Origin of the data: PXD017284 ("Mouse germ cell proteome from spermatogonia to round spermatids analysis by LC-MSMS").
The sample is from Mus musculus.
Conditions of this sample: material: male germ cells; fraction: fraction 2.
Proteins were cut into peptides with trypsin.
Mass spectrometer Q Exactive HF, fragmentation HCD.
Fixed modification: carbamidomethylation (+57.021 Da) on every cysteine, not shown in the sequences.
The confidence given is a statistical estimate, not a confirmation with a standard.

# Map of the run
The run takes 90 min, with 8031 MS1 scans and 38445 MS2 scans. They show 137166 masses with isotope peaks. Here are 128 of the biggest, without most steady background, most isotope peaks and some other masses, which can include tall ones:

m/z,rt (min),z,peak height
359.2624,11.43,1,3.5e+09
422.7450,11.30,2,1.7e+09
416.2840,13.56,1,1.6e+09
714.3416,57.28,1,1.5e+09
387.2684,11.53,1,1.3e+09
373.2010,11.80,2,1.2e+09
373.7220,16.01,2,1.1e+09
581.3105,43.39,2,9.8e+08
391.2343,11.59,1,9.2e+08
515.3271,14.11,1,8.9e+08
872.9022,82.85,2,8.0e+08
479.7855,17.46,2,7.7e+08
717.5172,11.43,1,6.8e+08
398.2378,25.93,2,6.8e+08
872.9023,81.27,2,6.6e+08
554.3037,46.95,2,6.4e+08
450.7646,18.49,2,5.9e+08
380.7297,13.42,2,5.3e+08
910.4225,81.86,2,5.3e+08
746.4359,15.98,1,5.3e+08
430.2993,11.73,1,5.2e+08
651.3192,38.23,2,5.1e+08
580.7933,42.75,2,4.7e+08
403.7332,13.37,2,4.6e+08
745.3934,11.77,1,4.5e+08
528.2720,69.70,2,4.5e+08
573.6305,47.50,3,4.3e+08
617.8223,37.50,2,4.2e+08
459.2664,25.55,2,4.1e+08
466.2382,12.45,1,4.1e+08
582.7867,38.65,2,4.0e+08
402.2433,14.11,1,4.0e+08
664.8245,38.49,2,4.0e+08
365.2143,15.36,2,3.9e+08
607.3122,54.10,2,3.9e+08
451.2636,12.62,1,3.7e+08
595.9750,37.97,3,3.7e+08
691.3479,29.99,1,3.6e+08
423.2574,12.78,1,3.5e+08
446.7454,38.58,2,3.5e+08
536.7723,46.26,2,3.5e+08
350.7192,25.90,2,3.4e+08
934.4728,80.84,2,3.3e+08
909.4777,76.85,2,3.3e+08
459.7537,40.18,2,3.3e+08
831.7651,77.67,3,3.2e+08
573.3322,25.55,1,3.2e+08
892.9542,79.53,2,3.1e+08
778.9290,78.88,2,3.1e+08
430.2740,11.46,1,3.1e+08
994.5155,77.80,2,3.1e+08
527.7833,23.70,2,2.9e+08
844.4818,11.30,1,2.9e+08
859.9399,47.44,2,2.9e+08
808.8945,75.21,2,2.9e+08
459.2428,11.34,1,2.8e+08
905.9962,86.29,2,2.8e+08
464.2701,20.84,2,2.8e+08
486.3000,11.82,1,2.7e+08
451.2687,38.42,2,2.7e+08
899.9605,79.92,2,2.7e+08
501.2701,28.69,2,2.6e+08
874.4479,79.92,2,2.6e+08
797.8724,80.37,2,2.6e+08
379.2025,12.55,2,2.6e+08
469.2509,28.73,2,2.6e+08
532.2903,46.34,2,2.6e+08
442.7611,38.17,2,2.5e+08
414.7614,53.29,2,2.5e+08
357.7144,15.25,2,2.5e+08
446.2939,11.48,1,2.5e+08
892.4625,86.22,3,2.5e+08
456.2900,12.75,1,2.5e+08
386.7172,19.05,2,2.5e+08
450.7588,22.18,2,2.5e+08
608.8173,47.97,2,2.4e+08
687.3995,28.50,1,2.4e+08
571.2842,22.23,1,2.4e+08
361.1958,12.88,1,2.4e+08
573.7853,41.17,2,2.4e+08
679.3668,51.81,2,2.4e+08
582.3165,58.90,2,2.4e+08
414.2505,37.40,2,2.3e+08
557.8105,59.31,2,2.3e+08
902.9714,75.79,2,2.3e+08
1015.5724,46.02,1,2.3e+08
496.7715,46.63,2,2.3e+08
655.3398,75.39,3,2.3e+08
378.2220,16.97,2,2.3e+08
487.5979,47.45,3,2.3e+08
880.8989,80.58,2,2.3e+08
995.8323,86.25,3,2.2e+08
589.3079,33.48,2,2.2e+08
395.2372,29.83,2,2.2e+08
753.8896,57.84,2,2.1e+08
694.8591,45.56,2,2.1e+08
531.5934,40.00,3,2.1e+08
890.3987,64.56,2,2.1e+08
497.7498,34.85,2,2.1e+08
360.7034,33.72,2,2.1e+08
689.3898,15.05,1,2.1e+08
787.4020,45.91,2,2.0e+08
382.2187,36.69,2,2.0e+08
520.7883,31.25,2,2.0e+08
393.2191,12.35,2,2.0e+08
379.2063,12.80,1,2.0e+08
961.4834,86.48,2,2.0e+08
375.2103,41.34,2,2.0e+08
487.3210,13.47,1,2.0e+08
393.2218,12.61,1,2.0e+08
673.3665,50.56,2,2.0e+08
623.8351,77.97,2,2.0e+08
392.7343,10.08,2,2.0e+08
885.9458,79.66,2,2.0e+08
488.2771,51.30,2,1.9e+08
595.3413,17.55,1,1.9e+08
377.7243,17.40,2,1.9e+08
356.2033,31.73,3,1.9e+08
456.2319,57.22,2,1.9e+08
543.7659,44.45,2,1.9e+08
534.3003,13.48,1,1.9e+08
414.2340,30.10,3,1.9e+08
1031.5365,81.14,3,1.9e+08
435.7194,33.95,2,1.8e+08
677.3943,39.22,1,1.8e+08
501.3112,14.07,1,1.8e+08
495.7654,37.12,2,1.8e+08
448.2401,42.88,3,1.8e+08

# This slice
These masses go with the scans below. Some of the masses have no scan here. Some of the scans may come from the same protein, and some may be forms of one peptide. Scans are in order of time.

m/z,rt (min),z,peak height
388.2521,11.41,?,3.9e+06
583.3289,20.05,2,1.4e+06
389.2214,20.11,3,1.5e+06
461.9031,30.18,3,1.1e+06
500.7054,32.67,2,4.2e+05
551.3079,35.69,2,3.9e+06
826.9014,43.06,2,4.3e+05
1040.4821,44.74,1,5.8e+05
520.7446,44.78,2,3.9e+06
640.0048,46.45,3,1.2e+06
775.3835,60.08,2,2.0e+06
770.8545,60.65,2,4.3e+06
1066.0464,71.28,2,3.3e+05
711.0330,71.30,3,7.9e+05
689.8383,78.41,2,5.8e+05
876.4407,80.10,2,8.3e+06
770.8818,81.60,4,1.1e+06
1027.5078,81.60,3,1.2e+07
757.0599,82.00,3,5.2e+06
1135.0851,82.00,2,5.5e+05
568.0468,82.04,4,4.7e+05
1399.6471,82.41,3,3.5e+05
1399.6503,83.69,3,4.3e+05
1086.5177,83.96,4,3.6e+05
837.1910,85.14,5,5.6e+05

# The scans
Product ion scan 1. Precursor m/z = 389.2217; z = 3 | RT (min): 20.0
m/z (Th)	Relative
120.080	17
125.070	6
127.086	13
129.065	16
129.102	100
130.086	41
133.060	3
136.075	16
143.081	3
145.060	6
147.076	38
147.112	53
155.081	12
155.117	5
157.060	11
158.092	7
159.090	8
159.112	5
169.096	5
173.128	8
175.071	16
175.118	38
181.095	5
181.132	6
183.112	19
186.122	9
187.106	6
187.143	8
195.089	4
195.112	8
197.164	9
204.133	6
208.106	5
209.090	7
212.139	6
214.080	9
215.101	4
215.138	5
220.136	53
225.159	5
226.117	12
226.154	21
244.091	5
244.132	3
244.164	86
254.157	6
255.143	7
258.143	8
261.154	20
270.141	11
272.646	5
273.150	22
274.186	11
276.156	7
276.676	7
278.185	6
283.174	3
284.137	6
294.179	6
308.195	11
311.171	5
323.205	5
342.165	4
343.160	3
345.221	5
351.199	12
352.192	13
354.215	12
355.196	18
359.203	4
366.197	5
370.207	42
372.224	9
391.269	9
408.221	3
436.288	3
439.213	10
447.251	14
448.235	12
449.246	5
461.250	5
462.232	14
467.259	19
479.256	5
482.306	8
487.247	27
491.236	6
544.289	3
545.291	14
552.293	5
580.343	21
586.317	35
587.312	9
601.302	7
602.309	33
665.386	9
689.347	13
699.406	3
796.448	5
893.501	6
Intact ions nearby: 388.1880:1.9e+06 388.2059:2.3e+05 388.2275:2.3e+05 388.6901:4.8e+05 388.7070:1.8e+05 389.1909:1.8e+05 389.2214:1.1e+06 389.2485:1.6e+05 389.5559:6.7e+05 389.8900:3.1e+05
Call: SGKPPLVDQPK
Confidence: 99%
Source protein: Synaptonemal complex protein 3 (Sycp3, P70281)
Labelled peaks: 129.10 -> y1-H2O, 130.09 -> y1-NH3, 145.06 -> b2, 147.11 -> y1, 226.15 -> y2-H2O, 244.13 -> y4²⁺, 244.16 -> y2, 255.14 -> b3-H2O, 283.17 -> int GKP, 308.20 -> int PPL, 323.21 -> int KPP, 343.16 -> int VDQ, 352.19 -> b4-H2O, 354.22 -> y3-H2O, 355.20 -> y3-NH3, 370.21 -> b4, 372.22 -> y3, 436.29 -> int KPPL, 447.25 -> y8²⁺, 449.25 -> b5-H2O, 467.26 -> b5, 487.25 -> y4, 580.34 -> b6, 586.32 -> y5, 699.41 -> y6, 796.45 -> y7, 893.50 -> y8

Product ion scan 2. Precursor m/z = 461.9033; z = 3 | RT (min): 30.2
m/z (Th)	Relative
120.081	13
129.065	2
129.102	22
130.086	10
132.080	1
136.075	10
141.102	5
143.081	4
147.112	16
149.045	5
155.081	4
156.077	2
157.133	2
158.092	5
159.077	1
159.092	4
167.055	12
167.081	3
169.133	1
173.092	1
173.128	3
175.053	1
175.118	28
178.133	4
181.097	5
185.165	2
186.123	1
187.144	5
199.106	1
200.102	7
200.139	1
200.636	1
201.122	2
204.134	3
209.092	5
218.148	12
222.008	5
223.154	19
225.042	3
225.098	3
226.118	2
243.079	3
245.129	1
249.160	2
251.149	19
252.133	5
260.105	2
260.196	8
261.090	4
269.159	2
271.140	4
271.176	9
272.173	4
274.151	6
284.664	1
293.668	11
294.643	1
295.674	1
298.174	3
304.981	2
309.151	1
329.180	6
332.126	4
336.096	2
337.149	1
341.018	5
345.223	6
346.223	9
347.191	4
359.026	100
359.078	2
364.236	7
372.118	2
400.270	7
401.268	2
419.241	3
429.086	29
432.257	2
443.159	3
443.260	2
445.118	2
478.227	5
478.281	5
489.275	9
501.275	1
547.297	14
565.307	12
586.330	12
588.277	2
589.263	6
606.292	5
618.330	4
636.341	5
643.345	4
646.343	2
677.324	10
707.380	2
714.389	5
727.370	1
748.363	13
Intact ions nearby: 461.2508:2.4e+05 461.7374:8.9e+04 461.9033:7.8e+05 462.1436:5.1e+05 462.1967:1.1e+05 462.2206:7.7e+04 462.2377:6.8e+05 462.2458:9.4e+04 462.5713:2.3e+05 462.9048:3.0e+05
Call: HIINSAAAQMEAK
Confidence: 99%
Source protein: Maestro heat-like repeat-containing protein family member 1 (Mroh1, E0CZ22)
Labelled peaks: 129.10 -> y1-H2O, 130.09 -> y1-NH3, 147.11 -> y1, 200.14 -> y2-H2O, 201.12 -> y2-NH3, 218.15 -> y2, 223.15 -> a2, 251.15 -> b2, 271.14 -> int AAQ, 274.15 -> b5-H2O²⁺, 294.64 -> y5-H2O²⁺, 329.18 -> y3-H2O, 332.13 -> int MEA, 346.22 -> b3-H2O, 347.19 -> y3, 364.24 -> b3, 478.23 -> y4, 478.28 -> b4, 547.30 -> b5-H2O, 565.31 -> b5, 588.28 -> y5-H2O, 589.26 -> y5-NH3, 606.29 -> y5, 618.33 -> b6-H2O, 636.34 -> b6, 677.32 -> y6, 707.38 -> b7, 748.36 -> y7

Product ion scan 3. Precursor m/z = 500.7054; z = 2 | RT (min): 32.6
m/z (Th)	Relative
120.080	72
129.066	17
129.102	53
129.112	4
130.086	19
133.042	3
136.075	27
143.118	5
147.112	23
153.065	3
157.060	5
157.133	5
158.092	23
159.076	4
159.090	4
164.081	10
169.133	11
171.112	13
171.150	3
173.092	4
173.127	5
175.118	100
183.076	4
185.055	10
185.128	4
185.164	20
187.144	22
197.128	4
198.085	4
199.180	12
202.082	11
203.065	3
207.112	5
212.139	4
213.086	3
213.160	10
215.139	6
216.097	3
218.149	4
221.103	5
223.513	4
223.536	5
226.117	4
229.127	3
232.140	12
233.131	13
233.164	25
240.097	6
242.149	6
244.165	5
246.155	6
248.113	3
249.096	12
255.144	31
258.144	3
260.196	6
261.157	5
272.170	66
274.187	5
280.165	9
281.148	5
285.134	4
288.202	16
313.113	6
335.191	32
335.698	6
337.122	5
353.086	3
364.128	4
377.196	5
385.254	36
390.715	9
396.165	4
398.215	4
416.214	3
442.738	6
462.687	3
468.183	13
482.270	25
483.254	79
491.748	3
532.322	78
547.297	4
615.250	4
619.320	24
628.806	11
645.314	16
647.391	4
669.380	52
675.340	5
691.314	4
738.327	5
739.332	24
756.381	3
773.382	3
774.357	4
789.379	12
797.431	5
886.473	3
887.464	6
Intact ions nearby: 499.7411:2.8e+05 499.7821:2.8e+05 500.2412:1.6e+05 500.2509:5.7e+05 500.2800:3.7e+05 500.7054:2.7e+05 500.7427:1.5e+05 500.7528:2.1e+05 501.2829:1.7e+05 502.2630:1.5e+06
Call: no reliable match

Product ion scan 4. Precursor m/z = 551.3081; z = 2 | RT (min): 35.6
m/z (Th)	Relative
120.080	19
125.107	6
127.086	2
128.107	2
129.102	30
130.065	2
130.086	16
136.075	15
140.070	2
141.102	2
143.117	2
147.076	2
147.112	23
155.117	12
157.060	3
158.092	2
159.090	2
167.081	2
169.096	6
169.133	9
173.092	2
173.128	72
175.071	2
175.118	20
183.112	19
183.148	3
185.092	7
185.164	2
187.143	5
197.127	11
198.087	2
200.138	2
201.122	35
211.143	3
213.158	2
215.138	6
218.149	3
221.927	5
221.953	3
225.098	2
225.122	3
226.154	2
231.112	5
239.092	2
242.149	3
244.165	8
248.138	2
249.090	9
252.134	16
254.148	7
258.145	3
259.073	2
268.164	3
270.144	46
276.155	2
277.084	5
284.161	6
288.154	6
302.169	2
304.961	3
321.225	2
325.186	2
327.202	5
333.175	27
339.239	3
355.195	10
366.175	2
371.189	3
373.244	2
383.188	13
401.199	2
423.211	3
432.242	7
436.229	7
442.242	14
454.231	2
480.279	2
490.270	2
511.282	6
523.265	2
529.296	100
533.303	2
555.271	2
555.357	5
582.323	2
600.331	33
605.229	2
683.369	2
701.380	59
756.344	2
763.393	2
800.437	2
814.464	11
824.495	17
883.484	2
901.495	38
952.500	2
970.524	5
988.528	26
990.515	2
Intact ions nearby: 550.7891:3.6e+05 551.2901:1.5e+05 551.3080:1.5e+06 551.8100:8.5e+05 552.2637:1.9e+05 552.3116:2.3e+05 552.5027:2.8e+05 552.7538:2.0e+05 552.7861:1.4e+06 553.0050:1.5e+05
Call: LSSLTAPVGEK
Confidence: 99%
Source protein: Trafficking protein particle complex subunit 12 (Trappc12, Q8K2L8)
Labelled peaks: 129.10 -> y1-H2O, 130.09 -> y1-NH3, 141.10 -> int AP-CO, 147.08 -> int SS-CO, 147.11 -> y1, 157.06 -> int SS-H2O, 169.10 -> int AP, 169.13 -> int PV-CO, 173.09 -> int TA, 173.13 -> a2, 175.07 -> int SS, 183.11 -> b2-H2O, 187.14 -> int LT-CO, 197.13 -> int PV, 201.12 -> b2, 215.14 -> int LT, 254.15 -> int PVG, 258.15 -> y2-H2O, 268.16 -> int APV, 270.14 -> b3-H2O, 276.16 -> y2, 284.16 -> int SLT-H2O, 288.15 -> b3, 302.17 -> int SLT, 325.19 -> int APVG, 333.18 -> y3, 383.19 -> int PVGE, 432.24 -> y4, 442.24 -> y9-H2O²⁺, 511.28 -> y5-H2O, 529.30 -> y5, 582.32 -> y6-H2O, 600.33 -> y6, 683.37 -> y7-H2O, 701.38 -> y7, 814.46 -> y8, 883.48 -> y9-H2O, 901.50 -> y9, 970.52 -> y10-H2O, 988.53 -> y10

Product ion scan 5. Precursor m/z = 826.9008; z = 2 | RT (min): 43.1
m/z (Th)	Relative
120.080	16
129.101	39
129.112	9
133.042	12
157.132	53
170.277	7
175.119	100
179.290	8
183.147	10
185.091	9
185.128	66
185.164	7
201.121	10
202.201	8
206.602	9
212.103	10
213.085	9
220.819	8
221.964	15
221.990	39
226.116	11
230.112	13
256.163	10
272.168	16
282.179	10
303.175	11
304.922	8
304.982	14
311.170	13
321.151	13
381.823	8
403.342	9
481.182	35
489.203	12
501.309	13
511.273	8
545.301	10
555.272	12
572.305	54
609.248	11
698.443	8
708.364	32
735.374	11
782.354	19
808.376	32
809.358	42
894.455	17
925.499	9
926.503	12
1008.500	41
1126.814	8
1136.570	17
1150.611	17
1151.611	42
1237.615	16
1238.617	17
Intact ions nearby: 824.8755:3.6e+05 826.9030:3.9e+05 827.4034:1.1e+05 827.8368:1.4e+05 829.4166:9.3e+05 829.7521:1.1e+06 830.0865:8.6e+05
Call: ALACTQNSVYEIQR
Confidence: 99%
Source protein: Maestro heat-like repeat-containing protein family member 1 (Mroh1, E0CZ22)
Labelled peaks: 129.11 -> Imm-R, 133.04 -> Imm-C(cam), 157.13 -> a2, 175.12 -> y1, 185.13 -> b2, 256.16 -> b3, 303.18 -> y2, 545.30 -> y4, 708.36 -> y5, 894.46 -> y7, 1008.50 -> y8, 1136.57 -> y9, 1237.62 -> y10, 1238.62 -> y10 13C

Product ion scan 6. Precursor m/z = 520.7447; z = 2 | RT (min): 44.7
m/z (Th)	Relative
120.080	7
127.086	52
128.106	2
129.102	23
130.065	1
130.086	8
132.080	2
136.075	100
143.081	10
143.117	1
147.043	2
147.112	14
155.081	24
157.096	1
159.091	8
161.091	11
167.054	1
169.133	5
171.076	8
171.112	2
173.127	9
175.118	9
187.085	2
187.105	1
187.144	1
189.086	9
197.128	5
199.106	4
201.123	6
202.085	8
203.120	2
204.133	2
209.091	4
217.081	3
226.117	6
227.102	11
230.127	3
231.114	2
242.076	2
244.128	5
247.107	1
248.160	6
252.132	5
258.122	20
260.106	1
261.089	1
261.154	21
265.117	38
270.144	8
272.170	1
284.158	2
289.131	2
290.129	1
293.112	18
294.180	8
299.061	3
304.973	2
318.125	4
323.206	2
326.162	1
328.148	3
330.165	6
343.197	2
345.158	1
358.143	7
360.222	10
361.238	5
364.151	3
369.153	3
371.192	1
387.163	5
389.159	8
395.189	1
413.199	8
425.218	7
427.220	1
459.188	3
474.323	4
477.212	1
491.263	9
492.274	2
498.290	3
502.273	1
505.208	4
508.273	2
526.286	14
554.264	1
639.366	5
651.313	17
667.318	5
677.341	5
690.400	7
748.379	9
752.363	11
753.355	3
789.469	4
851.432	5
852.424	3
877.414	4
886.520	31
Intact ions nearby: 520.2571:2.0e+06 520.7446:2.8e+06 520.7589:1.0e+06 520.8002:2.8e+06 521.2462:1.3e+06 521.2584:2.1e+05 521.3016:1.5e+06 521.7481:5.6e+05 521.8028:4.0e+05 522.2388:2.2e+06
Call: YEAWMVNK
Confidence: 99%
Source protein: Diazepam-binding inhibitor-like 5 (Dbil5, O09035)
Labelled peaks: 129.10 -> y1-H2O, 130.09 -> y1-NH3, 136.08 -> Imm-Y, 147.11 -> y1, 159.09 -> Imm-W, 244.13 -> y2-NH3, 261.15 -> y2, 265.12 -> a2, 293.11 -> b2, 343.20 -> y3-NH3, 345.16 -> int MVN, 360.22 -> y3, 364.15 -> b3, 369.15 -> int EAW-H2O, 387.16 -> int EAW, 389.16 -> int AWM, 491.26 -> y4, 677.34 -> y5, 748.38 -> y6, 877.41 -> y7

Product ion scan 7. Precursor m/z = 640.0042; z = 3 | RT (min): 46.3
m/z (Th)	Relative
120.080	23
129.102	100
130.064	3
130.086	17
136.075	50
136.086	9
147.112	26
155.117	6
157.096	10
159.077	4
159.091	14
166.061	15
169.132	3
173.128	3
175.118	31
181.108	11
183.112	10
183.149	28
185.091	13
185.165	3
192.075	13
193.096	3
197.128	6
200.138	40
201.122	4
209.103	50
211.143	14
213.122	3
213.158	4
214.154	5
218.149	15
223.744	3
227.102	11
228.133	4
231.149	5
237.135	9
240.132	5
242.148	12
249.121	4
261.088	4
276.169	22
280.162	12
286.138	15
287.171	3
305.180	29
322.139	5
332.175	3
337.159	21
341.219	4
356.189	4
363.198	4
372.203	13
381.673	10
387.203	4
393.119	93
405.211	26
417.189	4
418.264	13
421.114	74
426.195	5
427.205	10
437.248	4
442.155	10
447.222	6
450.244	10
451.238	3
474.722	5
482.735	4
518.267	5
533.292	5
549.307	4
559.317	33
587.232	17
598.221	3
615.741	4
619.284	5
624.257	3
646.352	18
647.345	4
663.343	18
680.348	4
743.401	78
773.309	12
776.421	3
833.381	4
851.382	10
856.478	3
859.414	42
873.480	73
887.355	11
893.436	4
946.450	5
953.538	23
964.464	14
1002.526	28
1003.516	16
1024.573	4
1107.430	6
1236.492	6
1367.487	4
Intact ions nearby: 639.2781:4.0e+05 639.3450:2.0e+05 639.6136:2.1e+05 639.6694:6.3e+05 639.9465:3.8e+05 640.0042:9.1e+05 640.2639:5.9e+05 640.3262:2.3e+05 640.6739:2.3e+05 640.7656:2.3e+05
Call: LPETVEHSAPLPSPVSTR isolated at M+1
Confidence: 99%
Source protein: GON-4-like protein (Gon4l, Q9DB00)
Labelled peaks: 175.12 -> y1, 183.15 -> a2, 211.14 -> b2, 276.17 -> y2, 280.16 -> y5²⁺, 363.20 -> y3, 372.20 -> y7²⁺, 447.22 -> b8²⁺, 482.74 -> b9²⁺, 559.32 -> y5, 646.35 -> y6, 680.35 -> y13-H2O²⁺, 743.40 -> y7, 856.48 -> y8, 893.44 -> b8, 946.45 -> b9-H2O, 953.54 -> y9, 964.46 -> b9, 1024.57 -> y10

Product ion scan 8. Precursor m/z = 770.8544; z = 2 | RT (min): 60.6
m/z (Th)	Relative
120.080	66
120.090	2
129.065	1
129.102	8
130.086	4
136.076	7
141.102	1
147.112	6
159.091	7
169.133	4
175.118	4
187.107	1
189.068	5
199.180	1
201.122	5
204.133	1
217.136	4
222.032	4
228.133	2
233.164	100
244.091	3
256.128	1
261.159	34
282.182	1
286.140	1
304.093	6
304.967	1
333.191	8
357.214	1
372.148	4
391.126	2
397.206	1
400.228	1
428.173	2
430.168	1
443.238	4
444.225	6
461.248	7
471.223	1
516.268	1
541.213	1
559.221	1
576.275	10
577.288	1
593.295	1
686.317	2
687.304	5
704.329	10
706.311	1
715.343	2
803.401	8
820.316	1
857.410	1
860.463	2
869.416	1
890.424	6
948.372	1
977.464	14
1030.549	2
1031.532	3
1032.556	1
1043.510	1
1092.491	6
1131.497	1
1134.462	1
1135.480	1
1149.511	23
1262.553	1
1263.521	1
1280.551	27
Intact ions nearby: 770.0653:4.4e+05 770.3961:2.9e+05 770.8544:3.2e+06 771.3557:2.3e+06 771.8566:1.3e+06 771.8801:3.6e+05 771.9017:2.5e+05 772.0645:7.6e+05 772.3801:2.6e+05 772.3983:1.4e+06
Call: FIMGDSSVQDQWK
Confidence: 99%
Source protein: Tyrosine-protein phosphatase non-receptor type 1 (Ptpn1, P35821)
Labelled peaks: 120.08 -> Imm-F, 129.10 -> y1-H2O, 130.09 -> y1-NH3, 147.11 -> y1, 159.09 -> Imm-W, 187.11 -> int SV, 189.07 -> int MG, 228.13 -> int VQ, 233.16 -> a2, 244.09 -> int QD, 261.16 -> b2, 304.09 -> int MGD, 333.19 -> y2, 372.15 -> int QDQ, 391.13 -> int MGDS, 430.17 -> int DQW, 443.24 -> y3-H2O, 444.23 -> y3-NH3, 461.25 -> y3, 576.28 -> y4, 686.32 -> y5-H2O, 687.30 -> y5-NH3, 704.33 -> y5, 803.40 -> y6, 890.42 -> y7, 977.46 -> y8, 1092.49 -> y9, 1131.50 -> y10-H2O, 1149.51 -> y10, 1263.52 -> y11-NH3, 1280.55 -> y11

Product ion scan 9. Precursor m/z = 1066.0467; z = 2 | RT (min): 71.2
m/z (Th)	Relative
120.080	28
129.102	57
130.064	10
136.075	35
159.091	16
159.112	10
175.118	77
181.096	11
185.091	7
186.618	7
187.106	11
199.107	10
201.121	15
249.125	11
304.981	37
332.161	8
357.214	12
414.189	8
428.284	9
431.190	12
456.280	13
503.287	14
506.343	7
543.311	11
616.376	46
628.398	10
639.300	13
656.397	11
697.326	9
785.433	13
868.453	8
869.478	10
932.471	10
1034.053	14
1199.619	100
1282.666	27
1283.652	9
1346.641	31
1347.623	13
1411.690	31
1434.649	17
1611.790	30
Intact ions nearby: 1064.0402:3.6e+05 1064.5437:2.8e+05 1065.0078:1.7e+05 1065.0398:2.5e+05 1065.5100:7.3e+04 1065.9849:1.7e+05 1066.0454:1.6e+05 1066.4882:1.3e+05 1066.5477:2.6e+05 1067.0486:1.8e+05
Call: KLDVSIEM[Oxidation]PEELDISQLR
Confidence: 99%
Source protein: Ubiquitin carboxyl-terminal hydrolase 5 (Usp5, P56399)
Labelled peaks: 159.11 -> int VS-CO, 175.12 -> y1, 187.11 -> int VS, 201.12 -> int SI, 357.21 -> b3, 428.28 -> a4, 456.28 -> b4, 503.29 -> y4, 543.31 -> b5, 616.38 -> y5, 628.40 -> a6, 656.40 -> b6, 785.43 -> b7, 932.47 -> b8, 1034.05 -> prec-CH4SO²⁺, 1199.62 -> y10, 1346.64 -> y11, 1611.79 -> b14-NH3

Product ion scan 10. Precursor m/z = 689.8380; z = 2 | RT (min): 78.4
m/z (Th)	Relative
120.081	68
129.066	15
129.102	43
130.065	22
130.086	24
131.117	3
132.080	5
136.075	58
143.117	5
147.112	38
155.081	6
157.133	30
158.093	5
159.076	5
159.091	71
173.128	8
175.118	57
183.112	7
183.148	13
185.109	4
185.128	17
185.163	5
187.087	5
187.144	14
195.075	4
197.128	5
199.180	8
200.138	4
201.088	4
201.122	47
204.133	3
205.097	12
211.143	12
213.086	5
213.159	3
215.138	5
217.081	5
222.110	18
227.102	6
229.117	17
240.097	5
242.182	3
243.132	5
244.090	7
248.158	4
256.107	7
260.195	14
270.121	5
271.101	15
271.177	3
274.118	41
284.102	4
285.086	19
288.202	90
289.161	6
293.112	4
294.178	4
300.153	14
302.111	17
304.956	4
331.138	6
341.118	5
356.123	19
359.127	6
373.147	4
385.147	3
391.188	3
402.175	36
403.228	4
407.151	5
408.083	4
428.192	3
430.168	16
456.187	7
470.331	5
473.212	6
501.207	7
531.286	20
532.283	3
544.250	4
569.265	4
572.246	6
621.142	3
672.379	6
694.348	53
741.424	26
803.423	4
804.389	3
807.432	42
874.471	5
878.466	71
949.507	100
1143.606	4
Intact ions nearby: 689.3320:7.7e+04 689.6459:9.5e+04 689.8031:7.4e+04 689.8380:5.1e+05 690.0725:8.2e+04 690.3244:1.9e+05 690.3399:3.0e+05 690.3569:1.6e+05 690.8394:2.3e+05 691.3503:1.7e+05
Call: AGN[Deamidated]WAAIYQDIR
Confidence: 99%
Source protein: Tyrosine-protein phosphatase non-receptor type 1 (Ptpn1, P35821)
Labelled peaks: 129.07 -> b2, 136.08 -> Imm-Y, 157.13 -> int AI-CO, 158.09 -> y1-NH3, 159.09 -> Imm-W, 175.12 -> y1, 185.13 -> int AI, 201.12 -> int DI-CO, 229.12 -> int DI, 244.09 -> b3, 271.18 -> y2-NH3, 274.12 -> int N[Deamidated]W-CO, 288.20 -> y2, 302.11 -> int N[Deamidated]W, 373.15 -> int N[Deamidated]WA, 402.18 -> a4, 403.23 -> y3, 430.17 -> b4, 473.21 -> a5, 501.21 -> b5, 531.29 -> y4, 544.25 -> a6, 572.25 -> b6, 694.35 -> y5, 807.43 -> y6, 878.47 -> y7, 949.51 -> y8

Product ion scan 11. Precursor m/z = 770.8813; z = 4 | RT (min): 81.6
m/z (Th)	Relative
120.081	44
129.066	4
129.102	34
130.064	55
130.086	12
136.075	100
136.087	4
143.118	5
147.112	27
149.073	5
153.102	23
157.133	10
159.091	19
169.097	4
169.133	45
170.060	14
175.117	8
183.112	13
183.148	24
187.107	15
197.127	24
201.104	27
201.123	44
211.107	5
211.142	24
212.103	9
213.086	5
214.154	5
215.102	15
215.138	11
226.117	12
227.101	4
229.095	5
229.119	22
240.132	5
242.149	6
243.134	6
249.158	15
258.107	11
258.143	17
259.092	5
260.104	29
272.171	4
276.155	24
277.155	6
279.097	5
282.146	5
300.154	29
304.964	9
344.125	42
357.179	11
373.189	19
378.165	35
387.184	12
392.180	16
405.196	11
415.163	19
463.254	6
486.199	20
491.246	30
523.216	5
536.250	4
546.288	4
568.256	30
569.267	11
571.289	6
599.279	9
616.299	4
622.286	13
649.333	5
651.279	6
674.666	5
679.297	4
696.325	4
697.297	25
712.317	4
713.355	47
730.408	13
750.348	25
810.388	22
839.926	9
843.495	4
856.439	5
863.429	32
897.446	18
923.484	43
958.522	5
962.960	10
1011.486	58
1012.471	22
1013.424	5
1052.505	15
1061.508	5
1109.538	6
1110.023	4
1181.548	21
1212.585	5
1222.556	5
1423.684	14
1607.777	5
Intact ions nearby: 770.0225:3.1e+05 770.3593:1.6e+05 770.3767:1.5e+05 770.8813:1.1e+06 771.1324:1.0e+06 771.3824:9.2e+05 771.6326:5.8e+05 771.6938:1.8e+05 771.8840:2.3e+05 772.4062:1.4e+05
Call: VDYIMQLPVPMDAALNKEELLEYEEK
Confidence: 99%
Source protein: Ubiquitin carboxyl-terminal hydrolase 5 (Usp5, P56399)
Labelled peaks: 129.10 -> y1-H2O, 130.09 -> y1-NH3, 136.08 -> Imm-Y, 147.11 -> y1, 169.13 -> int PV-CO, 183.15 -> int LP-CO, 187.11 -> a2, 197.13 -> int PV, 211.14 -> int LP, 214.15 -> int QL-CO, 215.10 -> b2, 215.14 -> int EL-CO, 242.15 -> int QL, 243.13 -> int EL, 249.16 -> int YI-CO, 258.11 -> int DAA, 258.14 -> y2-H2O, 259.09 -> int EE, 260.10 -> int MQ, 276.16 -> y2, 277.16 -> int YI, 279.10 -> int DY, 344.13 -> int PMD, 373.19 -> int IMQ, 378.17 -> b3, 387.18 -> y3-H2O, 392.18 -> int DYI, 405.20 -> y3, 415.16 -> int PMDA, 463.25 -> a4, 486.20 -> int PMDAA, 491.25 -> b4, 523.22 -> int DYIM, 536.25 -> int YIMQ, 568.26 -> y4, 599.28 -> int PMDAAL, 622.29 -> b5, 674.67 -> y17³⁺, 679.30 -> y5-H2O, 697.30 -> y5, 750.35 -> b6, 810.39 -> y6, 839.93 -> y14²⁺, 863.43 -> b7, 897.45 -> y15²⁺, 923.48 -> y7, 962.96 -> y16²⁺, 1011.49 -> y17²⁺, 1052.51 -> y8, 1109.54 -> y19²⁺, 1181.55 -> y9, 1423.68 -> y11

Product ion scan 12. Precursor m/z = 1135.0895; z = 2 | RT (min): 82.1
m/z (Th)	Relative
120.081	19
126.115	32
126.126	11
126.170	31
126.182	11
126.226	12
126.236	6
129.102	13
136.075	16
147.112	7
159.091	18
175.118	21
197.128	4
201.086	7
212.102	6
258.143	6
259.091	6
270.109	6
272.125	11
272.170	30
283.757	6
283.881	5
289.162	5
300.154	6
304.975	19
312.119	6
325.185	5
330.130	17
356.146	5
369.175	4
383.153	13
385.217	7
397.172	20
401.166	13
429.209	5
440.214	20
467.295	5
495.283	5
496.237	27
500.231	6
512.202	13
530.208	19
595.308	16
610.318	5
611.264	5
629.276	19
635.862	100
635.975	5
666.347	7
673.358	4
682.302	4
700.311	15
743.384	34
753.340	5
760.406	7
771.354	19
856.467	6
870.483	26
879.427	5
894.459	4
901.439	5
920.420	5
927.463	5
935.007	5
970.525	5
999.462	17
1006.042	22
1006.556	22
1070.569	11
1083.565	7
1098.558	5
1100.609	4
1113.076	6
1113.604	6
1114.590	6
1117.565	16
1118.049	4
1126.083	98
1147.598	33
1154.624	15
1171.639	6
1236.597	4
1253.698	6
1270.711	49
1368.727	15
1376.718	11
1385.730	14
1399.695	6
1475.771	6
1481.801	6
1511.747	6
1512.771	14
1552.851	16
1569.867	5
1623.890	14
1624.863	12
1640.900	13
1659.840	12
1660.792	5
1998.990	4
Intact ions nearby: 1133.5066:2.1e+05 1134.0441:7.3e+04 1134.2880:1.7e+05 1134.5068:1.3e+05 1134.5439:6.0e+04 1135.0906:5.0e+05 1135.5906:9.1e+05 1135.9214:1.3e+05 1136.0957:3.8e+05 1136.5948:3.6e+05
Call: EEAAEVAALDVANIISSTGRPR
Confidence: 99%
Source protein: HIRA-interacting protein 3 (Hirip3, Q8BLH7)
Labelled peaks: 175.12 -> y1, 201.09 -> int EA, 259.09 -> b2, 272.13 -> int EAA, 272.17 -> y2, 300.15 -> int AEV, 312.12 -> b3-H2O, 330.13 -> b3, 383.15 -> b4-H2O, 401.17 -> b4, 512.20 -> b5-H2O, 530.21 -> b5, 611.26 -> b6-H2O, 629.28 -> b6, 635.86 -> y12²⁺, 682.30 -> b7-H2O, 700.31 -> b7, 743.38 -> y7-NH3, 753.34 -> b8-H2O, 760.41 -> y7, 771.35 -> b8, 856.47 -> y8-NH3, 870.48 -> y17²⁺, 935.01 -> y18²⁺, 970.53 -> y19²⁺, 999.46 -> b10, 1006.04 -> y20²⁺, 1070.57 -> y21²⁺, 1100.61 -> y10, 1126.08 -> prec-H2O²⁺, 1154.62 -> y11-NH3, 1171.64 -> y11, 1253.70 -> y12-NH3, 1270.71 -> y12, 1368.73 -> y13-NH3, 1385.73 -> y13, 1481.80 -> y14-NH3, 1552.85 -> y15-NH3, 1569.87 -> y15, 1623.89 -> y16-NH3, 1640.90 -> y16

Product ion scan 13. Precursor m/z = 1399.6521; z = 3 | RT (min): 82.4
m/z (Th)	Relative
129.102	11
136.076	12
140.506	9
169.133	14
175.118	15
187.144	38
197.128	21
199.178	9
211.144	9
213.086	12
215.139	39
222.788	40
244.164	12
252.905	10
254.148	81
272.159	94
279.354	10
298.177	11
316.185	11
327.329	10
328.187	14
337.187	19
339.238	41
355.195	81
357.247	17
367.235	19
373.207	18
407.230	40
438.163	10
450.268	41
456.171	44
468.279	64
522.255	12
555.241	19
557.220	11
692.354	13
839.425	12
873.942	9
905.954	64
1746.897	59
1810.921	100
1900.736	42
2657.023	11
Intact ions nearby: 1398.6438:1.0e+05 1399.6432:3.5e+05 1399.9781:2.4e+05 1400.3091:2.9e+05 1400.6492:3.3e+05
Call: LGTITPDGADVYSYDEDDMVLDPSLAEHLSHFGIDM[Oxidation]LK isolated at M+1
Confidence: 60%
Source protein: Ubiquitin carboxyl-terminal hydrolase 5 (Usp5, P56399), if the peptide is right
Labelled peaks: 129.10 -> y1-H2O, 136.08 -> Imm-Y, 187.14 -> int TI-CO, 197.13 -> int TI-H2O, 213.09 -> int PD, 215.14 -> int TI, 244.16 -> a3, 254.15 -> b3-H2O, 272.16 -> b3, 298.18 -> int PSL, 316.19 -> int TIT, 328.19 -> int VLD, 367.24 -> b4-H2O, 373.21 -> int GTIT, 407.23 -> y3, 456.17 -> int PDGAD, 468.28 -> b5-H2O, 522.26 -> y4, 692.35 -> y6, 839.43 -> y7, 905.95 -> y16²⁺, 1746.90 -> y16-CH4SO, 1810.92 -> y16

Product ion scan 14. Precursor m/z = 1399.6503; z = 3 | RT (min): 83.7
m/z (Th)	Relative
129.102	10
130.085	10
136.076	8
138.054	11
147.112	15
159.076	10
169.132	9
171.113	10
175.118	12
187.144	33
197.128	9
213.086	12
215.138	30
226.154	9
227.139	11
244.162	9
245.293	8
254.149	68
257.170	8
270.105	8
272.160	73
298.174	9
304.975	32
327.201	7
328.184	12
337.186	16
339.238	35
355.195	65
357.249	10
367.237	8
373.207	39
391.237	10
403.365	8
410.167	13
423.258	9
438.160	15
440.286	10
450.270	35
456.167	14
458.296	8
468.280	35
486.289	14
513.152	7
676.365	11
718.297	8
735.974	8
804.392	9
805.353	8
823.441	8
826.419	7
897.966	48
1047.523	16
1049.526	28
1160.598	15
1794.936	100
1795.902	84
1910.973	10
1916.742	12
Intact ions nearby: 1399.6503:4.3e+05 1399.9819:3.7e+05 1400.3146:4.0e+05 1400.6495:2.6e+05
Call: LGTITPDGADVYSYDEDDM[Oxidation]VLDPSLAEHLSHFGIDMLK isolated at M+1
Confidence: 85%
Source protein: Ubiquitin carboxyl-terminal hydrolase 5 (Usp5, P56399)
Labelled peaks: 129.10 -> y1-H2O, 130.09 -> y1-NH3, 136.08 -> Imm-Y, 147.11 -> y1, 159.08 -> int GT, 171.11 -> b2, 187.14 -> int TI-CO, 197.13 -> int TI-H2O, 213.09 -> int PD, 215.14 -> int TI, 244.16 -> a3, 254.15 -> b3-H2O, 270.11 -> int PDG, 272.16 -> b3, 298.17 -> int PSL, 328.18 -> int VLD, 367.24 -> b4-H2O, 373.21 -> int GTIT, 391.24 -> y3, 456.17 -> int PDGAD, 458.30 -> a5, 468.28 -> b5-H2O, 486.29 -> b5, 676.37 -> y6, 823.44 -> y7, 826.42 -> b9, 897.97 -> y16²⁺, 1047.52 -> y9, 1160.60 -> y10, 1794.94 -> y16

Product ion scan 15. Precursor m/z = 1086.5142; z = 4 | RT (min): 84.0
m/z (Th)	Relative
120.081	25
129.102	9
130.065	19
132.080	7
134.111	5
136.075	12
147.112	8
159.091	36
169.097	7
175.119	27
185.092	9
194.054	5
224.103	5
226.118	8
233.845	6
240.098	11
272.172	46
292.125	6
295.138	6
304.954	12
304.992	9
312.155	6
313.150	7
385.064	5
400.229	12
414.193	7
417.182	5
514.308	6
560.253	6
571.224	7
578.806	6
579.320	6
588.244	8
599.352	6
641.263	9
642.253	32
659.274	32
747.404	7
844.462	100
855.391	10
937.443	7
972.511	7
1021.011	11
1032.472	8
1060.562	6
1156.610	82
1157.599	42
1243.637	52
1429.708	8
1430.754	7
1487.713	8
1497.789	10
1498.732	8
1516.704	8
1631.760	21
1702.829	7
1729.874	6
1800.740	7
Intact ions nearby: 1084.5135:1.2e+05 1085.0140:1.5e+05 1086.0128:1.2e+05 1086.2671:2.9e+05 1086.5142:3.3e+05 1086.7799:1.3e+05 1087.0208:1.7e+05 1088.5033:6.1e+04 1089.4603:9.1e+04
Call: TGNWEAPVDSTTGGLEQDVAQLN[Deamidated]IAEQSWSPSQPSFLQPR isolated at M+1
Confidence: 45%
Also possible: TGNWEAPVDSTTGGLEQ[Deamidated]DVAQLNIAEQSWSPSQPSFLQPR isolated at M+1, probability 10%; TGNWEAPVDSTTGGLEQDVAQ[Deamidated]LNIAEQSWSPSQPSFLQPR isolated at M+1, probability 10%; TGNWEAPVDSTTGGLEQDVAQLNIAEQSWSPSQPSFLQPR isolated at M+2, probability 10%
Source protein: Protein CASC3 (Casc3, Q8K3W3), if the peptide is right
Labelled peaks (top candidate): 120.08 -> Imm-F, 159.09 -> Imm-W, 169.10 -> int AP, 175.12 -> y1, 185.09 -> int SP, 226.12 -> int QP, 272.17 -> y2, 295.14 -> int PSQ-H2O, 312.16 -> int PVD, 313.15 -> int PSQ, 400.23 -> y3, 414.19 -> int QDVA, 571.22 -> b5-NH3, 578.81 -> y10²⁺, 588.24 -> b5, 641.26 -> b6-H2O, 642.25 -> b6-NH3, 659.27 -> b6, 747.40 -> y6, 844.46 -> y7, 855.39 -> b8, 972.51 -> y8, 1156.61 -> y10, 1157.60 -> y20²⁺, 1243.64 -> y11, 1429.71 -> y12, 1498.73 -> y13-H2O

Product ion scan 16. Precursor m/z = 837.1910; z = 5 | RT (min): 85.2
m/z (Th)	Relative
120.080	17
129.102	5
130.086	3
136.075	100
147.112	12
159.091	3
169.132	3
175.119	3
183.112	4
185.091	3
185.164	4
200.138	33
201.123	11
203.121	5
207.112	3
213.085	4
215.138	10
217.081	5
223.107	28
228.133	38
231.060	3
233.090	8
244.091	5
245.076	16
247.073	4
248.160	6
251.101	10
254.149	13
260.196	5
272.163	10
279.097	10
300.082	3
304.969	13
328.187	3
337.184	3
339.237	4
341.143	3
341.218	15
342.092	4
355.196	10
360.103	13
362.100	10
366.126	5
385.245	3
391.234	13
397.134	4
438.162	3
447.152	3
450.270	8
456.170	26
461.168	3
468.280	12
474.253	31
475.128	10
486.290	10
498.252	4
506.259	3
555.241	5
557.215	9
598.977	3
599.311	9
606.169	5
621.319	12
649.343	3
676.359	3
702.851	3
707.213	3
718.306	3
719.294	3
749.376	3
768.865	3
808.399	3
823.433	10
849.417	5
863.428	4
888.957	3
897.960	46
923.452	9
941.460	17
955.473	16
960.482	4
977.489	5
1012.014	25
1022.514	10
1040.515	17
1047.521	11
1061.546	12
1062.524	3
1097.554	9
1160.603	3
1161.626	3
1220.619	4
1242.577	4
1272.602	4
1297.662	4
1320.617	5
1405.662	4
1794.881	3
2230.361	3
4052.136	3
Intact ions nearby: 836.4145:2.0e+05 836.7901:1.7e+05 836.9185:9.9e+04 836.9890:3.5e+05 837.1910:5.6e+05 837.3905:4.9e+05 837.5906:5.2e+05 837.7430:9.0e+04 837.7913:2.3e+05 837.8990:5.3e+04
Call: LGTITPDGADVYSYDEDDMVLDPSLAEHLSHFGIDMLK isolated at M+2
Confidence: 98%
Source protein: Ubiquitin carboxyl-terminal hydrolase 5 (Usp5, P56399)
Labelled peaks: 120.08 -> Imm-F, 129.10 -> y1-H2O, 130.09 -> y1-NH3, 136.08 -> Imm-Y, 147.11 -> y1, 183.11 -> int SL-H2O, 185.09 -> int PS, 201.12 -> int SL, 213.09 -> int PD, 215.14 -> int TI, 217.08 -> int DE-CO, 223.11 -> int YS-CO, 231.06 -> int DD, 233.09 -> int YS-H2O, 244.09 -> int DGA, 245.08 -> int DE, 247.07 -> int DM, 251.10 -> int YS, 254.15 -> b3-H2O, 260.20 -> y2, 272.16 -> b3, 279.10 -> int YD, 328.19 -> int VLD, 341.14 -> int PDGA, 342.09 -> int DED-H2O, 360.10 -> int DED, 362.10 -> int DDM, 366.13 -> int SYD, 385.25 -> b4, 391.23 -> y3, 456.17 -> int PDGAD, 461.17 -> int DDMV, 468.28 -> b5-H2O, 475.13 -> int DEDD, 486.29 -> b5, 498.25 -> int PSLAE, 506.26 -> y4, 555.24 -> int PDGADV, 598.98 -> y16³⁺, 599.31 -> y16³⁺ 13C, 649.34 -> y11²⁺, 676.36 -> y6, 749.38 -> y13²⁺, 823.43 -> y7, 888.96 -> y16-H2O²⁺, 897.96 -> y16²⁺, 923.45 -> b10-H2O, 941.46 -> b10, 955.47 -> y17²⁺, 960.48 -> y8, 1012.01 -> y18²⁺, 1022.51 -> b11-H2O, 1040.52 -> b11, 1047.52 -> y9, 1061.55 -> y19²⁺, 1160.60 -> y10, 1272.60 -> b13-H2O, 1297.66 -> y11

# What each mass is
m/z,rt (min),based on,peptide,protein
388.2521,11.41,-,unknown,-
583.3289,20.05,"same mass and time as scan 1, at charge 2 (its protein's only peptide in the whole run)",SGKPPLVDQPK,Sycp3 (rests on one peptide)
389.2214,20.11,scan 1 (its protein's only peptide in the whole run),SGKPPLVDQPK,Sycp3 (rests on one peptide)
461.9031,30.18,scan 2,HIINSAAAQMEAK,Mroh1
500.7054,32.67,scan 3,unknown,-
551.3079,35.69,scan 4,LSSLTAPVGEK,Trappc12
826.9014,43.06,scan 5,ALACTQNSVYEIQR,Mroh1
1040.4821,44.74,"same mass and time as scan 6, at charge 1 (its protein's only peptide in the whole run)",YEAWMVNK,Dbil5 (rests on one peptide)
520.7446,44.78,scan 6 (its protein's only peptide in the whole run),YEAWMVNK,Dbil5 (rests on one peptide)
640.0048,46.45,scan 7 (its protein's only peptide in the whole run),LPETVEHSAPLPSPVSTR isolated at M+1,Gon4l (rests on one peptide)
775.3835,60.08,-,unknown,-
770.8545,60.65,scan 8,FIMGDSSVQDQWK,Ptpn1
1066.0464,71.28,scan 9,KLDVSIEM[Oxidation]PEELDISQLR,Usp5
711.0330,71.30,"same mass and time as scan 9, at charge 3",KLDVSIEM[Oxidation]PEELDISQLR,Usp5
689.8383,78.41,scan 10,AGN[Deamidated]WAAIYQDIR,Ptpn1
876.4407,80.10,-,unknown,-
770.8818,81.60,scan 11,VDYIMQLPVPMDAALNKEELLEYEEK,Usp5
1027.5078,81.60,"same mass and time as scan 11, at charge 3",VDYIMQLPVPMDAALNKEELLEYEEK,Usp5
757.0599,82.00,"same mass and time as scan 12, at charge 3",EEAAEVAALDVANIISSTGRPR,Hirip3
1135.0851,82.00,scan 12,EEAAEVAALDVANIISSTGRPR,Hirip3
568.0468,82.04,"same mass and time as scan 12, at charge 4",EEAAEVAALDVANIISSTGRPR,Hirip3
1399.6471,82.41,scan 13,LGTITPDGADVYSYDEDDMVLDPSLAEHLSHFGIDM[Oxidation]LK isolated at M+1 (uncertain),"Usp5, if the peptide is right"
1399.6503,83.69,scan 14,LGTITPDGADVYSYDEDDM[Oxidation]VLDPSLAEHLSHFGIDMLK isolated at M+1,Usp5
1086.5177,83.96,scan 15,TGNWEAPVDSTTGGLEQDVAQLN[Deamidated]IAEQSWSPSQPSFLQPR isolated at M+1 (only a guess),"Casc3, if the peptide is right"
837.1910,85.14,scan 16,LGTITPDGADVYSYDEDDMVLDPSLAEHLSHFGIDMLK isolated at M+2,Usp5

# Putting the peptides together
- Scans 2 and 5: 2 peptides of Maestro heat-like repeat-containing protein family member 1 (Mroh1, E0CZ22). These scans cover residues 375-387 and 1325-1338 of its 1640 residues.
- Scans 8 and 10: 2 peptides of Tyrosine-protein phosphatase non-receptor type 1 (Ptpn1, P35821). These scans cover residues 13-24 and 280-292 of its 432 residues.
- Scans 9, 11, 14 and 16: 3 peptides of Ubiquitin carboxyl-terminal hydrolase 5 (Usp5, P56399). These scans cover residues 248-285, 483-508 and 586-603 of its 858 residues. Scan 13 may belong here too.